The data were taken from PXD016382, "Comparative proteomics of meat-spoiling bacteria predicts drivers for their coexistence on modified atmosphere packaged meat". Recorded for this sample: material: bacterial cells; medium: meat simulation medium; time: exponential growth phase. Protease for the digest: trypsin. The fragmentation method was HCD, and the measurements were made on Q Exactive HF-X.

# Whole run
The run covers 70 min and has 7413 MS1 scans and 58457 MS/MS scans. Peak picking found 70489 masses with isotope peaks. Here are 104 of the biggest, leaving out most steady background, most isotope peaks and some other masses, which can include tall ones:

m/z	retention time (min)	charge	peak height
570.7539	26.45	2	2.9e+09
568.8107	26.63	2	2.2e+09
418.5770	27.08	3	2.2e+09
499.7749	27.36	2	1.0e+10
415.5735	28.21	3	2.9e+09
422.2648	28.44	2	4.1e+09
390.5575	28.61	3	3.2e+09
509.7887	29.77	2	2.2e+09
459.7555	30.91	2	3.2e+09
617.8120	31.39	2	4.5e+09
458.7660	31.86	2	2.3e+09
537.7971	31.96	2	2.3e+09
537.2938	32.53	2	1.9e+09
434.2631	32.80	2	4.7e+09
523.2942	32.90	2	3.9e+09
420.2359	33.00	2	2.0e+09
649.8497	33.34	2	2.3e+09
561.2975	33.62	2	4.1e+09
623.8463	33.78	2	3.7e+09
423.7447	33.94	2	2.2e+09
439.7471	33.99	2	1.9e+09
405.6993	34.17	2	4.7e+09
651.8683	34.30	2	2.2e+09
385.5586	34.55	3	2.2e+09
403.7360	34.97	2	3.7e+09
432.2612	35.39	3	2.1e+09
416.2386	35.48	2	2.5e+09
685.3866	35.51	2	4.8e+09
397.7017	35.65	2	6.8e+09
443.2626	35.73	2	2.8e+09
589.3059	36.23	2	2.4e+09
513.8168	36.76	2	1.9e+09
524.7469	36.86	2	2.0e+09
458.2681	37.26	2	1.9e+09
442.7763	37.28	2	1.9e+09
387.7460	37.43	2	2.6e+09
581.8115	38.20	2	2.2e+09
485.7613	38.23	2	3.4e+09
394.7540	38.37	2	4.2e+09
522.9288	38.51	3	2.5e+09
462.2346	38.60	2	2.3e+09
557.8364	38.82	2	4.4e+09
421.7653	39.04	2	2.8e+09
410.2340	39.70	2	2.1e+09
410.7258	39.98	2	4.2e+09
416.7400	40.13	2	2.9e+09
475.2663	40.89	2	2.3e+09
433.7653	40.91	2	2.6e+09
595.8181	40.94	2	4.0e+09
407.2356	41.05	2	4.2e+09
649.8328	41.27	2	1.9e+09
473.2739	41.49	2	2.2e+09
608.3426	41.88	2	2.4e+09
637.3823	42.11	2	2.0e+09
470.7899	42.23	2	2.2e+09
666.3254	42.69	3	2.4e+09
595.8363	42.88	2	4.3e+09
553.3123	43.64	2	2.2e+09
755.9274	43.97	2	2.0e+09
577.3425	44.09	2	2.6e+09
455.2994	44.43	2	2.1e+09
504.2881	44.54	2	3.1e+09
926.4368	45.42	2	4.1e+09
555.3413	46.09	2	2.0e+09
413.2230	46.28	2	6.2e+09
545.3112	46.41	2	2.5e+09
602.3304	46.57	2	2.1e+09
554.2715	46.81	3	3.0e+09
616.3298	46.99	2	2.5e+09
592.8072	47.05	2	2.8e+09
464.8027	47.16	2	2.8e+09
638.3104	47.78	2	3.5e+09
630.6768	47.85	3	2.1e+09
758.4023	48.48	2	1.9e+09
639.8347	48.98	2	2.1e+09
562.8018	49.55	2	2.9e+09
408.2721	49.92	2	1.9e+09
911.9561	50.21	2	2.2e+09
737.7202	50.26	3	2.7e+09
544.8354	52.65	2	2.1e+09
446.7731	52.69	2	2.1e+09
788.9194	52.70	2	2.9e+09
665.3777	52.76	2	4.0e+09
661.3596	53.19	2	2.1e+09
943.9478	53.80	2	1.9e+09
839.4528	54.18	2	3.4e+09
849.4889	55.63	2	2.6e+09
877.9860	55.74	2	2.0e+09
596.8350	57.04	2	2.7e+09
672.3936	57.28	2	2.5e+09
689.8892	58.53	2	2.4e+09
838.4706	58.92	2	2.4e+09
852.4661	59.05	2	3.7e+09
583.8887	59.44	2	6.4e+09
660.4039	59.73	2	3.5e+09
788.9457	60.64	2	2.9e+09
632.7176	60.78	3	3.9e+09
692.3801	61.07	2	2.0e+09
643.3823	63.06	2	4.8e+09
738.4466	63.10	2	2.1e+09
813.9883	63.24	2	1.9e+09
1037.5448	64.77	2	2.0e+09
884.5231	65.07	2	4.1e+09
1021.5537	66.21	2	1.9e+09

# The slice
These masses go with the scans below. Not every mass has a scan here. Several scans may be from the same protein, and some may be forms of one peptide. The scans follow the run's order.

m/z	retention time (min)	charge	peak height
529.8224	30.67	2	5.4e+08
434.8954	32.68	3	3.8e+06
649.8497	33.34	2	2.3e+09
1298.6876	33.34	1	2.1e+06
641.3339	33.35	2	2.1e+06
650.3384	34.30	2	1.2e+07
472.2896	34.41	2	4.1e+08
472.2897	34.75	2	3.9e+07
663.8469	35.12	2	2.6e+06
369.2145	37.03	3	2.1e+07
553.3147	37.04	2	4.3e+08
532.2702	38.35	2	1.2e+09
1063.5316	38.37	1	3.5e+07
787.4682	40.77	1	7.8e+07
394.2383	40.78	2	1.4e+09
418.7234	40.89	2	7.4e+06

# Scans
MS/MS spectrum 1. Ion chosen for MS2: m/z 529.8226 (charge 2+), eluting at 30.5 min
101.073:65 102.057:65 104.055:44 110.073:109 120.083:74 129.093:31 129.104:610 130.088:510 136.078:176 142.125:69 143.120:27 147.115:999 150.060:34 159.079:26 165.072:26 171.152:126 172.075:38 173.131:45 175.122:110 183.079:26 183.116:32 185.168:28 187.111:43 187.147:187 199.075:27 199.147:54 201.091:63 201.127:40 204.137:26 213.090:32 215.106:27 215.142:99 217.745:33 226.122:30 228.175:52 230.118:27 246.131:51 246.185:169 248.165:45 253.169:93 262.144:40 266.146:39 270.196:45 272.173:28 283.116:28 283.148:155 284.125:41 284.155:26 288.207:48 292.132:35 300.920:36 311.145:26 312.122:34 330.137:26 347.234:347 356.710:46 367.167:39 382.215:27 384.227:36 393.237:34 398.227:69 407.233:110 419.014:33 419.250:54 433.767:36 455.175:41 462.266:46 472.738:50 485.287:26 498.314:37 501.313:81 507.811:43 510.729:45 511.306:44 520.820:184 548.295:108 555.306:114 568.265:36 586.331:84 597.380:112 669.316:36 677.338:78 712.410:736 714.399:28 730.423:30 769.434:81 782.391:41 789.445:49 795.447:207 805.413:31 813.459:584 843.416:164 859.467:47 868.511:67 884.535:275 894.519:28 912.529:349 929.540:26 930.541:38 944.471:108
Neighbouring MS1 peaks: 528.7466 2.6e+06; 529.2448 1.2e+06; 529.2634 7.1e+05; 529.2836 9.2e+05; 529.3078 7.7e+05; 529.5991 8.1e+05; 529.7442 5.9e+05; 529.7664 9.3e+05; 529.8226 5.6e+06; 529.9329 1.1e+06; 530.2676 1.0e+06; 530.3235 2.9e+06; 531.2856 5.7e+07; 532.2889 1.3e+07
What each peak is:
147.115 → y1 +K
246.185 → y2 +V
347.234 → y3 +T
462.266 → y4 +D
789.445 → y7 +EVV
270.196 → b2 +IR
498.314 → b4 +EV
597.380 → b5 +V
712.410 → b6 +D
356.710 → b6++
813.459 → b7 +T
407.233 → b7++
912.529 → b8 +V
129.104 → y1-H2O
130.088 → y1-NH3
228.175 → y2-H2O
253.169 → b2-NH3
382.215 → b3-NH3
795.447 → b7-H2O
398.227 → b7-H2O++
894.519 → b8-H2O
884.535 → a8
520.820 → precursor-H2O++
171.152 → internal VV-CO
173.131 → internal TV-CO
183.116 → internal TV-H2O
187.111 → internal VD-CO
199.147 → internal VV
201.127 → internal TV
215.106 → internal VD
102.057 → Imm-E
Possible sequences:
  IREVVDTVK	very strong

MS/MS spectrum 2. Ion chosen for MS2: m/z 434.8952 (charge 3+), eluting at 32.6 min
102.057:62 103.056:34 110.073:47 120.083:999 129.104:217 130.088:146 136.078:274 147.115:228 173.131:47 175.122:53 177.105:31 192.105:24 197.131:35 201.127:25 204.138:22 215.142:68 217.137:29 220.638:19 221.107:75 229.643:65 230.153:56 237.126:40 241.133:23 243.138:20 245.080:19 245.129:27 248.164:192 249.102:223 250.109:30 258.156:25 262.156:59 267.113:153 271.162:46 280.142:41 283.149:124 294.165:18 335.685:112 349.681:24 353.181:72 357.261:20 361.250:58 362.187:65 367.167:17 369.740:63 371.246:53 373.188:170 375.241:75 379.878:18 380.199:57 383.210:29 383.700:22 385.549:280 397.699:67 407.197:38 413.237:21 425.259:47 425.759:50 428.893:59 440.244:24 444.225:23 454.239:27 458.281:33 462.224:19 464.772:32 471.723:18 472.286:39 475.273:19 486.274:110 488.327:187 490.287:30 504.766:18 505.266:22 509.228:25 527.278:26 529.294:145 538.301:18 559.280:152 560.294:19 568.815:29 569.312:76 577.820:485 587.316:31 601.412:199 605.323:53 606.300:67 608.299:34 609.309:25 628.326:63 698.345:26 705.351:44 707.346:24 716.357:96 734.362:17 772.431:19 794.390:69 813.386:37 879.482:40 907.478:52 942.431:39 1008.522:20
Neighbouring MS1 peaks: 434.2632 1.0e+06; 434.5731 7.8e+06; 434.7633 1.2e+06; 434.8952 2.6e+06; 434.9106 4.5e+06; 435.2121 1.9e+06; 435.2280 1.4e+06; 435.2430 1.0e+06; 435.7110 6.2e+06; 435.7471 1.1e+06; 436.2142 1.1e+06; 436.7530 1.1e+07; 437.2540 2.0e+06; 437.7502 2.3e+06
What each peak is:
147.115 → y1 +K
248.164 → y2 +T
361.250 → y3 +L
605.323 → y5 +DE
734.362 → y6 +E
373.188 → b3 +TRD
486.274 → b4 +L
569.312 → b5 +T[Dehydrated]
349.681 → b6++ +E
813.386 → b7 +D
407.197 → b7++
942.431 → b8 +E
471.723 → b8++
129.104 → y1-H2O
130.088 → y1-NH3
230.153 → y2-H2O
472.286 → y4-H2O
587.316 → y5-H2O
716.357 → y6-H2O
241.133 → b2-NH3
458.281 → a4
428.893 → precursor-H2O+++
102.057 → Imm-E
Possible sequences:
  TRDLT[Dehydrated]EDELTK	weak
  TRDLTE[Dehydrated]DELTK	weak
The peaks do not settle the modification site.

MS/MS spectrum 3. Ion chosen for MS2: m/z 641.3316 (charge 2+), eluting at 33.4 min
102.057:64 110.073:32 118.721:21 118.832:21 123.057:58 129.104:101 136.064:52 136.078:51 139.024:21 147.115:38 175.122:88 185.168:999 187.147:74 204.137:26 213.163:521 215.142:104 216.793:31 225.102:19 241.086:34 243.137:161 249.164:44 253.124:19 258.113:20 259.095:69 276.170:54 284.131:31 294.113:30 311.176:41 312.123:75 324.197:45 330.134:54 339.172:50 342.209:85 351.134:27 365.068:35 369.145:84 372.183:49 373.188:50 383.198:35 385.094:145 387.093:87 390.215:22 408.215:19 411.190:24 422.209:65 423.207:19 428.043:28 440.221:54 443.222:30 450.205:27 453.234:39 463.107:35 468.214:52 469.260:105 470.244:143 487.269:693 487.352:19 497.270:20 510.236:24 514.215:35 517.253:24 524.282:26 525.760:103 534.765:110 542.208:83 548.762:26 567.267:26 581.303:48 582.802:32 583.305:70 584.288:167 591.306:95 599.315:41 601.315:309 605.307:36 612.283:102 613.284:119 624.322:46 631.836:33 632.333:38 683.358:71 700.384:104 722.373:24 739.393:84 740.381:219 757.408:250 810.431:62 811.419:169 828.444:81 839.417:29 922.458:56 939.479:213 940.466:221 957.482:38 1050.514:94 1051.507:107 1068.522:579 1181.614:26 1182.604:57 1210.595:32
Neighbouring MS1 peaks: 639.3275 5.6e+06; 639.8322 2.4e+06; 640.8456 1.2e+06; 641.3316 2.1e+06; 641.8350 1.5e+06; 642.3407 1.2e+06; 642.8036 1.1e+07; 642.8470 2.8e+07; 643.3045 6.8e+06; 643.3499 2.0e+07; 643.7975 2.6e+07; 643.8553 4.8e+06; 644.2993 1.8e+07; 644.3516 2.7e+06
What each peak is: no ion series assigned
Possible sequences: unidentified

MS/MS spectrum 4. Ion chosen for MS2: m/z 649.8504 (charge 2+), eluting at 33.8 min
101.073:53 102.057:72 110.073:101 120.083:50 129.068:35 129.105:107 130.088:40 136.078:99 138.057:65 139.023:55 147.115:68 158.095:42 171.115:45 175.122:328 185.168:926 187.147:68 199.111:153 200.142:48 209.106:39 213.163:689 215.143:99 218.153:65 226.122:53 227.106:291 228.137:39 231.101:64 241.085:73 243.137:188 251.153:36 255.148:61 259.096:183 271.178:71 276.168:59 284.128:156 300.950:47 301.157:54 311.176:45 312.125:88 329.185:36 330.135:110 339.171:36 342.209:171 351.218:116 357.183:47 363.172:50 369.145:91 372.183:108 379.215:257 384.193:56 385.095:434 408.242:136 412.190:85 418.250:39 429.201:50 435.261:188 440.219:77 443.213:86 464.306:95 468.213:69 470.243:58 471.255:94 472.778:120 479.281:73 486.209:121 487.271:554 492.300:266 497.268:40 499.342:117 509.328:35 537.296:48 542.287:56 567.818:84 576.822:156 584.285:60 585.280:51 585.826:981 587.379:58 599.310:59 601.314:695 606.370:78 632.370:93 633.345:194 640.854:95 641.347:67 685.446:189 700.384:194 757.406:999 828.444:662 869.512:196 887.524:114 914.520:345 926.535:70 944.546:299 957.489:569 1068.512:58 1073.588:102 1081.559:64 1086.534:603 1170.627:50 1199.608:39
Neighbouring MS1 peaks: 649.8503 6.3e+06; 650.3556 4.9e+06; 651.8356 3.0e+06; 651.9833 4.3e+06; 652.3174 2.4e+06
What each peak is:
175.122 → y1 +R
276.168 → y2 +T
487.271 → y4 +PN
601.314 → y5 +N
700.384 → y6 +V
757.406 → y7 +G
828.444 → y8 +A
957.489 → y9 +E
1086.534 → y10 +E
213.163 → b2 +VL
342.209 → b3 +E
471.255 → b4 +E
542.287 → b5 +A
599.310 → b6 +G
158.095 → y1-NH3
470.243 → y4-NH3
584.285 → y5-NH3
185.168 → a2
101.073 → internal AG-CO
129.068 → internal AG
215.143 → internal LE-CO
228.137 → internal AGV
231.101 → internal EE-CO
241.085 → internal EE-H2O
243.137 → internal LE
259.096 → internal EE
311.176 → internal VNP
312.125 → internal EEA-H2O
330.135 → internal EEA
357.183 → internal EAGV
372.183 → internal LEE
102.057 → Imm-E
Possible sequences:
  VLEEAGVNPNTR	very strong

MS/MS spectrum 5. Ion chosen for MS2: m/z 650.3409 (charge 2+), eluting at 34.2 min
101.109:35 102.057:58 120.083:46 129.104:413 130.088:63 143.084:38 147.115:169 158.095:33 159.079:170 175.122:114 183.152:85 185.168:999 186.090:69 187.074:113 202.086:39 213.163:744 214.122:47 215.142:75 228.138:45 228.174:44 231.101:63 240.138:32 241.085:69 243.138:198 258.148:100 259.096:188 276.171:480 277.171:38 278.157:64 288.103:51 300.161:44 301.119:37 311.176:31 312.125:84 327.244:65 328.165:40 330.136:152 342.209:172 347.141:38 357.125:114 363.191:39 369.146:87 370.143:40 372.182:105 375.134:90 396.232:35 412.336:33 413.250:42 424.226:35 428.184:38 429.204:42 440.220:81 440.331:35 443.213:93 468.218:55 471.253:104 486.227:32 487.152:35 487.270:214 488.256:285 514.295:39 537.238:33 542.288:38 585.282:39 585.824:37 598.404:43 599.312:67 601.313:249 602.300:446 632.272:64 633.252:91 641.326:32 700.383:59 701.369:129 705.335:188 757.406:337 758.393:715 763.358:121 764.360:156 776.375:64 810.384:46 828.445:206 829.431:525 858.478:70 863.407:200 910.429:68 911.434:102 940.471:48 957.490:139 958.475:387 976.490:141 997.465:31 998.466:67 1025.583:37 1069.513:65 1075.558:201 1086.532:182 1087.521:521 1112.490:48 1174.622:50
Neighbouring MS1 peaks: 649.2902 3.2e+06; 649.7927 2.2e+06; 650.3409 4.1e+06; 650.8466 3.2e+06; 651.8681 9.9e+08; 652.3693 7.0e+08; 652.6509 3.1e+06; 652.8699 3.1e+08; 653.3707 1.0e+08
Compared with scan 4, this peptide measures about 0.98 Da heavier. Recurring here: that scan's b2, b3, b4, b5, b6, y1 and y2. Shifted by that mass: scan 4's y4 to 488.256, y5 to 602.300, y6 to 701.369, y7 to 758.393, y8 to 829.431.
What each peak is:
175.122 → y1 +R
276.171 → y2 +T
488.256 → y4 +PN[Deamidated]
602.300 → y5 +N
701.369 → y6 +V
758.393 → y7 +G
829.431 → y8 +A
958.475 → y9 +E
1087.521 → y10 +E
213.163 → b2 +VL
342.209 → b3 +E
471.253 → b4 +E
542.288 → b5 +A
599.312 → b6 +G
158.095 → y1-NH3
940.471 → y9-H2O
1069.513 → y10-H2O
185.168 → a2
514.295 → a5
214.122 → internal VN
215.142 → internal LE-CO
228.138 → internal AGV
231.101 → internal EE-CO
241.085 → internal EE-H2O
243.138 → internal LE
259.096 → internal EE
311.176 → internal VNP
312.125 → internal EEA-H2O
330.136 → internal EEA
372.182 → internal LEE
428.184 → internal NPN[Deamidated]T
102.057 → Imm-E
Possible sequences:
  VLEEAGVNPN[Deamidated]TR	strong

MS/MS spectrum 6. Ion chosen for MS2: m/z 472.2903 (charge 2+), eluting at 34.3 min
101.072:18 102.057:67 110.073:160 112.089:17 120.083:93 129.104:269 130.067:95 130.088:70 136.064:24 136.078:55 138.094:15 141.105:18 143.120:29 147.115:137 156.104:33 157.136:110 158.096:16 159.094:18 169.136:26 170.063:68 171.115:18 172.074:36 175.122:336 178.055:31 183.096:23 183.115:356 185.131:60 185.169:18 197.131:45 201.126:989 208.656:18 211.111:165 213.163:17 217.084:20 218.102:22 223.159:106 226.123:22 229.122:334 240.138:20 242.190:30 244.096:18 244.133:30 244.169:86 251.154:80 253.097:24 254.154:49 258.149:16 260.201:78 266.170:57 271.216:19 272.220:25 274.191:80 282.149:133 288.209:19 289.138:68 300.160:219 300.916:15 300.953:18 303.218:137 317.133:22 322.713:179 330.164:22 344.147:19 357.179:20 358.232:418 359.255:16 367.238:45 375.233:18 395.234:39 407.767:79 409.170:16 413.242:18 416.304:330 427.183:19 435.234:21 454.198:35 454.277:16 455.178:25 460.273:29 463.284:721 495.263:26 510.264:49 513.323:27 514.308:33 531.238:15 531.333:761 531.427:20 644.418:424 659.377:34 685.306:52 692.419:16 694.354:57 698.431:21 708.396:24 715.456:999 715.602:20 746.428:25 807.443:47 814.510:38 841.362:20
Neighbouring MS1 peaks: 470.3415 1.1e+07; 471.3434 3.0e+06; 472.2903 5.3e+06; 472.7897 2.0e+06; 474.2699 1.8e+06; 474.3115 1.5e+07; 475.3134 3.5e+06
What each peak is:
175.122 → y1 +R
303.218 → y2 +K
416.304 → y3 +I
531.333 → y4 +D
266.170 → y4++
644.418 → y5 +L
322.713 → y5++
715.456 → y6 +A
358.232 → y6++
407.767 → y7++ +V
229.122 → b2 +EV
300.160 → b3 +A
413.242 → b4 +L
158.096 → y1-NH3
513.323 → y4-H2O
514.308 → y4-NH3
698.431 → y6-NH3
211.111 → b2-H2O
282.149 → b3-H2O
395.234 → b4-H2O
510.264 → b5-H2O
102.057 → a1
201.126 → a2
463.284 → precursor-H2O++
143.120 → internal VA-CO
157.136 → internal AL-CO
171.115 → internal VA
185.131 → internal AL
242.190 → internal IK
112.089 → Imm-R-NH3
Possible sequences:
  EVALDIKR	very strong
Probably mixed in: HITMSDLK/2 at m/z 472.75, with y1 147.115, b2 251.154, y2 260.201, y3 375.233, b6 685.306, y6 694.354, y7 807.443

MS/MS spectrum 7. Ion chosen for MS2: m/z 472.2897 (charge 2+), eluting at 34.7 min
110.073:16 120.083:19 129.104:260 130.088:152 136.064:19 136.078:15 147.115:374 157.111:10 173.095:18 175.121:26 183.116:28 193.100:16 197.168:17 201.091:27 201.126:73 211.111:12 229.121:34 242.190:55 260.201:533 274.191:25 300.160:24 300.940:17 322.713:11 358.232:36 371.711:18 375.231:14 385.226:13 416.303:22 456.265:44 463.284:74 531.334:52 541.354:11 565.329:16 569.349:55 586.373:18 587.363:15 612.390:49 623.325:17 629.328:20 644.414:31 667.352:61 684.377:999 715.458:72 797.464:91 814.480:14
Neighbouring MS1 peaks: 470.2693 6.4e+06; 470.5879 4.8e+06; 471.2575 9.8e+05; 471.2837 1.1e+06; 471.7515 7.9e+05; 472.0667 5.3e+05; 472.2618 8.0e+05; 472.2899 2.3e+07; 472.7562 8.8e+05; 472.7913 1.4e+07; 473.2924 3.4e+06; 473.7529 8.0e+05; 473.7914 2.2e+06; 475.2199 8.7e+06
What each peak is:
147.115 → y1 +K
260.201 → y2 +I
375.231 → y3 +D
385.226 → b3 +REV
456.265 → b4 +A
569.349 → b5 +L
684.377 → b6 +D
797.464 → b7 +I
129.104 → y1-H2O
130.088 → y1-NH3
242.190 → y2-H2O
667.352 → b6-NH3
541.354 → a5
463.284 → precursor-H2O++
201.126 → internal EV-CO
211.111 → internal EV-H2O
229.121 → internal EV
300.160 → internal EVA
Possible sequences:
  REVALDIK	very strong

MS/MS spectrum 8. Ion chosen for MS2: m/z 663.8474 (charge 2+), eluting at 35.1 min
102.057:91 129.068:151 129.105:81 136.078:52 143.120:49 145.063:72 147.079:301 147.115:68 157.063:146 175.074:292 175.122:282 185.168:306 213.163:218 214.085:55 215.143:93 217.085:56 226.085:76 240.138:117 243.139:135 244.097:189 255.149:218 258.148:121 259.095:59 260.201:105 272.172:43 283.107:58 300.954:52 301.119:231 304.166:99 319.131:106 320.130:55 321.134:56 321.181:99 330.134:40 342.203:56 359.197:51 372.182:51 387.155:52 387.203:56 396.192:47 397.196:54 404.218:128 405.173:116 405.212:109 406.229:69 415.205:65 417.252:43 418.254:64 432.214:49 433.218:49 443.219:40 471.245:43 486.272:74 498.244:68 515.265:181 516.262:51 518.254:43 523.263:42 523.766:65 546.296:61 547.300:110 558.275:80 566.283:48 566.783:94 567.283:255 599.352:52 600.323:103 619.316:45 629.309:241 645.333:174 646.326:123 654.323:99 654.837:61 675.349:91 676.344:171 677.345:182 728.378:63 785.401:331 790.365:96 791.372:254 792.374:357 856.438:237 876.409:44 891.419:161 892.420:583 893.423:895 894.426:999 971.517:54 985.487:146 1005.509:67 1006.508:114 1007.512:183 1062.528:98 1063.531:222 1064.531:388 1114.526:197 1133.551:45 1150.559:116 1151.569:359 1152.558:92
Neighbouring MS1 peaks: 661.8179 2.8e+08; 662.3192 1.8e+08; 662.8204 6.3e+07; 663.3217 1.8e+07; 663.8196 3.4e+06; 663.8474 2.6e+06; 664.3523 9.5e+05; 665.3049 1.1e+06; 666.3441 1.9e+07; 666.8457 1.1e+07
Against scan 4, this peptide measures about 27.99 Da heavier. Shared peaks include scan 4's b2, b3 and y1. Shifted by that mass: that scan's y2 to 304.166, y4 to 515.265, y5 to 629.309, y6 to 728.378, y7 to 785.401.
What each peak is:
175.122 → y1 +R
304.166 → y2 +T[Formyl]
515.265 → y4 +PN
629.309 → y5 +N
728.378 → y6 +V
785.401 → y7 +G
856.438 → y8 +A
985.487 → y9 +E
1114.526 → y10 +E
213.163 → b2 +VL
342.203 → b3 +E
1152.558 → b11
498.244 → y4-NH3
1005.509 → b10-H2O
1006.508 → b10-NH3
185.168 → a2
654.837 → precursor-H2O++
102.057 → Imm-E
Possible sequences:
  VLEEAGVNPNT[Formyl]R	strong

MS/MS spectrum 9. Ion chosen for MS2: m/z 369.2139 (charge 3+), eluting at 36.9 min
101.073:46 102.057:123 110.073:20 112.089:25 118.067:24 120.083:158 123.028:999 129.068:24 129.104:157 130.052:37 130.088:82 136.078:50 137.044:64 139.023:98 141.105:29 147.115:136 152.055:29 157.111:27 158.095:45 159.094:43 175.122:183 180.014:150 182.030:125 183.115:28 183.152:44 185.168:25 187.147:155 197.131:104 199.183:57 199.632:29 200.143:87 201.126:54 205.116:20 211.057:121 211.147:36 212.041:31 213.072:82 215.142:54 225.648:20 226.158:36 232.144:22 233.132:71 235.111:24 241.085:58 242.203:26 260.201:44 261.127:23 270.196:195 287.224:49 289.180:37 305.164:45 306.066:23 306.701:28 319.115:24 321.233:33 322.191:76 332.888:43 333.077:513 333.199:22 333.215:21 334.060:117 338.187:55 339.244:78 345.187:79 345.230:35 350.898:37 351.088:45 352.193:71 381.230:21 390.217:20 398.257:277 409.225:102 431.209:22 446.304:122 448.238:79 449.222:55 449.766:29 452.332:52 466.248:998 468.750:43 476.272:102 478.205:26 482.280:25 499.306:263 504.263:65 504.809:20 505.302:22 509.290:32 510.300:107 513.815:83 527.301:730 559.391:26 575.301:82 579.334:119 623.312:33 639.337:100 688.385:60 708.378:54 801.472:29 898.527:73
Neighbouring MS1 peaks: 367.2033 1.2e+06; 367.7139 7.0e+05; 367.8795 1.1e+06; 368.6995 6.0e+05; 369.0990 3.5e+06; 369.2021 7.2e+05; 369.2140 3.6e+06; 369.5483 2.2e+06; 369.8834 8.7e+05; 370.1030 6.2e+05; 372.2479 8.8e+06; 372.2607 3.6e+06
What each peak is:
175.122 → y1 +R
322.191 → y2 +F
409.225 → y3 +S
205.116 → y3++
466.248 → y4 +G
579.334 → y5 +I
708.378 → y6 +E
270.196 → b2 +RL
398.257 → b3 +Q
199.632 → b3++
527.301 → b4 +E
157.111 → y1-H2O
158.095 → y1-NH3
305.164 → y2-NH3
448.238 → y4-H2O
449.222 → y4-NH3
381.230 → b3-NH3
509.290 → b4-H2O
242.203 → a2
499.306 → a4
101.073 → Imm-Q
102.057 → Imm-E
112.089 → Imm-R-NH3
120.083 → Imm-F
Possible sequences:
  RLQEIGSFR	very strong

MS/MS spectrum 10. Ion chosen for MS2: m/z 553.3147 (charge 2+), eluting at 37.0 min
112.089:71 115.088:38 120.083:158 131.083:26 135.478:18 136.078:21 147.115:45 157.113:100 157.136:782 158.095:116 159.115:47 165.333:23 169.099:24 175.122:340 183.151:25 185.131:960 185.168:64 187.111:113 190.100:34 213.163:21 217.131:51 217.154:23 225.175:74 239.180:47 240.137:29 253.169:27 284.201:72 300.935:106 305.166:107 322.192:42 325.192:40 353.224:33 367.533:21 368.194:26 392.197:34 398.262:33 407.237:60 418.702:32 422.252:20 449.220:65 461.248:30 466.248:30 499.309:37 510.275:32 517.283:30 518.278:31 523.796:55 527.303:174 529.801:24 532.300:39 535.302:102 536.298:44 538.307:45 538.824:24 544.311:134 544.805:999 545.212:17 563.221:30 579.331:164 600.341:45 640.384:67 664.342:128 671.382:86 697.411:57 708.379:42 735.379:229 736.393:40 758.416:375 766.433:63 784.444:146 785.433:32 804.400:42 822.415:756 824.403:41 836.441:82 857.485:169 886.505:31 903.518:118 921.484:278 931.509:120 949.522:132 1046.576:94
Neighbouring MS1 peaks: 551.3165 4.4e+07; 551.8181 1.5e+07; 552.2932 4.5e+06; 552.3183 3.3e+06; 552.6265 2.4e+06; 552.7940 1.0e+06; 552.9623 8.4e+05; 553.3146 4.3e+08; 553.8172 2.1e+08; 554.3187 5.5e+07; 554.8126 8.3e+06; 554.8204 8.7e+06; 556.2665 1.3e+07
The same neutral mass as scan 9, in a different charge state and at about the same time. The peaks in common include scan 9's b3, b4, y1, y2, y4, y5 and y6.
What each peak is:
175.122 → y1 +R
322.192 → y2 +F
466.248 → y4 +GS
579.331 → y5 +I
708.379 → y6 +E
836.441 → y7 +Q
949.522 → y8 +L
398.262 → b3 +RLQ
527.303 → b4 +E
640.384 → b5 +I
697.411 → b6 +G
784.444 → b7 +S
931.509 → b8 +F
158.095 → y1-NH3
305.166 → y2-NH3
392.197 → y3-NH3
449.220 → y4-NH3
253.169 → b2-NH3
510.275 → b4-NH3
766.433 → b7-H2O
499.309 → a4
903.518 → a8
544.311 → precursor-H2O++
544.805 → precursor-NH3++
112.089 → Imm-R-NH3
120.083 → Imm-F
Possible sequences:
  RLQEIGSFR	strong
Probably mixed in: ALVSAEQM[Oxidation]LK/2 at m/z 553.31, with y1 147.115, b2 185.131, b3 284.201, y3 407.237, y4 535.302, y5 664.342, y6 735.379, y7 822.415, y8 921.484

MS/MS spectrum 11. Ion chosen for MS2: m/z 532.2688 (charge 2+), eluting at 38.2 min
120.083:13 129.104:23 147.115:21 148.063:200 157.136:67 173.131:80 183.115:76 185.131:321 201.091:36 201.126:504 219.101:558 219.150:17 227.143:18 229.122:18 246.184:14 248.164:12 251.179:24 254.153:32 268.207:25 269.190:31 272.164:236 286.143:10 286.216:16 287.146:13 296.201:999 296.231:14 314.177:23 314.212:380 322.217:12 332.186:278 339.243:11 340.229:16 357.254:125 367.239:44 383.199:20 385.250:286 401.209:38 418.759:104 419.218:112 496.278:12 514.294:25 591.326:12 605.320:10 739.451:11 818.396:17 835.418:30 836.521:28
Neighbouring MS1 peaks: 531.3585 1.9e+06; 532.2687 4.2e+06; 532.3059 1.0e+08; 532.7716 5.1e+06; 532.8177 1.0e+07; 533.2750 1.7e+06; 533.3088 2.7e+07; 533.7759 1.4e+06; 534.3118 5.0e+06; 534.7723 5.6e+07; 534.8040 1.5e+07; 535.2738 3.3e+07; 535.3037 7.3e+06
What each peak is:
147.115 → y1 +K
248.164 → y2 +T
605.320 → y5 +DEL
835.418 → y7 +TE
229.122 → b2 +DL
129.104 → y1-H2O
818.396 → y7-NH3
201.126 → a2
Possible sequences:
  DLTEDELTK	strong

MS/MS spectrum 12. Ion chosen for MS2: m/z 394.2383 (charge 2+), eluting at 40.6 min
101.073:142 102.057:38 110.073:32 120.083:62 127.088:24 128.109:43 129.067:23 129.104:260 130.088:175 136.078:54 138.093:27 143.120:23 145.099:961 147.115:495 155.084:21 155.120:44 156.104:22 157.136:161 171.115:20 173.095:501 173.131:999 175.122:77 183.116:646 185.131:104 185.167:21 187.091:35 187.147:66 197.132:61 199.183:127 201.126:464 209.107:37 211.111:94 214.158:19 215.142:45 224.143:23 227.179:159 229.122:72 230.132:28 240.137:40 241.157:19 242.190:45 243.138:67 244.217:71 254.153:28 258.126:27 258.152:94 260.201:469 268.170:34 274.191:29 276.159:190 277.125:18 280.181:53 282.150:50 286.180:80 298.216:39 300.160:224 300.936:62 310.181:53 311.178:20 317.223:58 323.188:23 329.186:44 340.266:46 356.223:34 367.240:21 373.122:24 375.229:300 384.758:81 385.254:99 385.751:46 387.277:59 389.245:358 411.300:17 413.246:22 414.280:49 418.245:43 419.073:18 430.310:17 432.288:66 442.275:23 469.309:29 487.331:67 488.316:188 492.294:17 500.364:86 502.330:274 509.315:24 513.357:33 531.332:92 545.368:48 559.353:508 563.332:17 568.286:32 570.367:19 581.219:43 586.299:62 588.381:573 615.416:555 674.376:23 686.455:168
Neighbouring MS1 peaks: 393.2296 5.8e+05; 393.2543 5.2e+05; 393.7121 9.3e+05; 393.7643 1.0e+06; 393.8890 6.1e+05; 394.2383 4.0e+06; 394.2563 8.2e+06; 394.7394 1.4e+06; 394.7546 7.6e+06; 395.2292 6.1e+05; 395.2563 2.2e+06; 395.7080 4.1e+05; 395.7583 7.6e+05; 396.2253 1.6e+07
Compared with scan 7, the neutral mass is about 156.10 Da lighter. The peaks in common include scan 7's y1, y2 and y3. Shifted by that mass: scan 7's b3 to 229.122 (b2 here), b4 to 300.160 (b3 here), b5 to 413.246 (b4 here).
What each peak is:
147.115 → y1 +K
260.201 → y2 +I
375.229 → y3 +D
488.316 → y4 +L
559.353 → y5 +A
280.181 → y5++
229.122 → b2 +EV
300.160 → b3 +A
413.246 → b4 +L
129.104 → y1-H2O
130.088 → y1-NH3
242.190 → y2-H2O
211.111 → b2-H2O
282.150 → b3-H2O
102.057 → a1
201.126 → a2
Possible sequences:
  EVALDIK	strong
Probably mixed in: TVTGLGLK/2 at m/z 394.75, with y3 317.223, y4 430.310, y5 487.331, y6 588.381

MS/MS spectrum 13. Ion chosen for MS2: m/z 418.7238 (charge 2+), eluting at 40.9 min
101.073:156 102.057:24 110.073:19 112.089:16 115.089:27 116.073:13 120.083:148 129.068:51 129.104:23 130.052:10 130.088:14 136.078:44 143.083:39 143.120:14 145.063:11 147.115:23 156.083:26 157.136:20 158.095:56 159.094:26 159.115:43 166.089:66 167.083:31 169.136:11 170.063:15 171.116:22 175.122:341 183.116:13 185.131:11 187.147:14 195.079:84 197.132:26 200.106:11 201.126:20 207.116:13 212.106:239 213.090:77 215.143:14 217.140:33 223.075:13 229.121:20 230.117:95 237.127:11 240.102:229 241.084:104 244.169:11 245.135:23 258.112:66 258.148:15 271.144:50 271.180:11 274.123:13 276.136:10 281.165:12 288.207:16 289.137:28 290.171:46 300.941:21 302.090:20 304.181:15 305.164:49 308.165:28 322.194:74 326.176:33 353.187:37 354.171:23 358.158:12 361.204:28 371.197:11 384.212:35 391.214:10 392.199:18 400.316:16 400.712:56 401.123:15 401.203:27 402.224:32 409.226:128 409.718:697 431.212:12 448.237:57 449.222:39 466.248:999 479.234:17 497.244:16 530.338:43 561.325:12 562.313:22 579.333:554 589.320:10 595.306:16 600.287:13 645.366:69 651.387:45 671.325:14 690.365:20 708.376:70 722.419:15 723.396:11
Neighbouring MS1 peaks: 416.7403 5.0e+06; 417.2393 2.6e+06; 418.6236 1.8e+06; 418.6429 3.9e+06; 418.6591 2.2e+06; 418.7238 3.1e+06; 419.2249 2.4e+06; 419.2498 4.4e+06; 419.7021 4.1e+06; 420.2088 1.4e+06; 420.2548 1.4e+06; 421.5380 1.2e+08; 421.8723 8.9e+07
Relative to scan 10, this peptide measures about 269.18 Da lighter. The peaks in common include that scan's y1, y2, y4, y5 and y6. Shifted by that mass: that scan's b5 to 371.197 (b3 here).
What each peak is:
175.122 → y1 +R
322.194 → y2 +F
409.226 → y3 +S
466.248 → y4 +G
579.333 → y5 +I
290.171 → y5++
708.376 → y6 +E
258.112 → b2 +QE
371.197 → b3 +I
158.095 → y1-NH3
304.181 → y2-H2O
305.164 → y2-NH3
391.214 → y3-H2O
392.199 → y3-NH3
448.237 → y4-H2O
449.222 → y4-NH3
561.325 → y5-H2O
562.313 → y5-NH3
281.165 → y5-H2O++
690.365 → y6-H2O
240.102 → b2-H2O
241.084 → b2-NH3
353.187 → b3-H2O
354.171 → b3-NH3
497.244 → b5-H2O
101.073 → a1
230.117 → a2
409.718 → precursor-H2O++
143.120 → internal IG-CO
145.063 → internal GS
171.116 → internal IG
258.148 → internal IGS
102.057 → Imm-E
112.089 → Imm-R-NH3
120.083 → Imm-F
Possible sequences:
  QEIGSFR	very strong

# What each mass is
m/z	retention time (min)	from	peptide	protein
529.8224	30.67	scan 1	IREVVDTVK	rpsM
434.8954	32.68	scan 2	TRDLT[Dehydrated]EDELTK (site uncertain)	rpsM
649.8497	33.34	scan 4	VLEEAGVNPNTR	rpsM
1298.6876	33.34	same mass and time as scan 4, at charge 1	VLEEAGVNPNTR	rpsM
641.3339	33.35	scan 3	unlabelled	-
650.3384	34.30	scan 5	VLEEAGVNPN[Deamidated]TR	rpsM
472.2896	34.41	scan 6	EVALDIKR	rpsM
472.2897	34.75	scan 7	REVALDIK	rpsM
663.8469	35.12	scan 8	VLEEAGVNPNT[Formyl]R	rpsM
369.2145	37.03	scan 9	RLQEIGSFR	rpsM
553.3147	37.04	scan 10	RLQEIGSFR	rpsM
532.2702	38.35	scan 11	DLTEDELTK	rpsM
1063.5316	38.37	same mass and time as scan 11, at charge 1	DLTEDELTK	rpsM
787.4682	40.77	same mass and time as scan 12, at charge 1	EVALDIK	rpsM
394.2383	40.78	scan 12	EVALDIK	rpsM
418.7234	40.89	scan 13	QEIGSFR	rpsM

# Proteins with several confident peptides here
- Scans 1, 2, 4, 5, 6, 7, 8, 9, 10, 11, 12 and 13: 9 peptides of Small ribosomal subunit protein uS13 (rpsM, A0A1D2JVK1). These scans cover residues 33-64 and 71-87 of its 121 residues.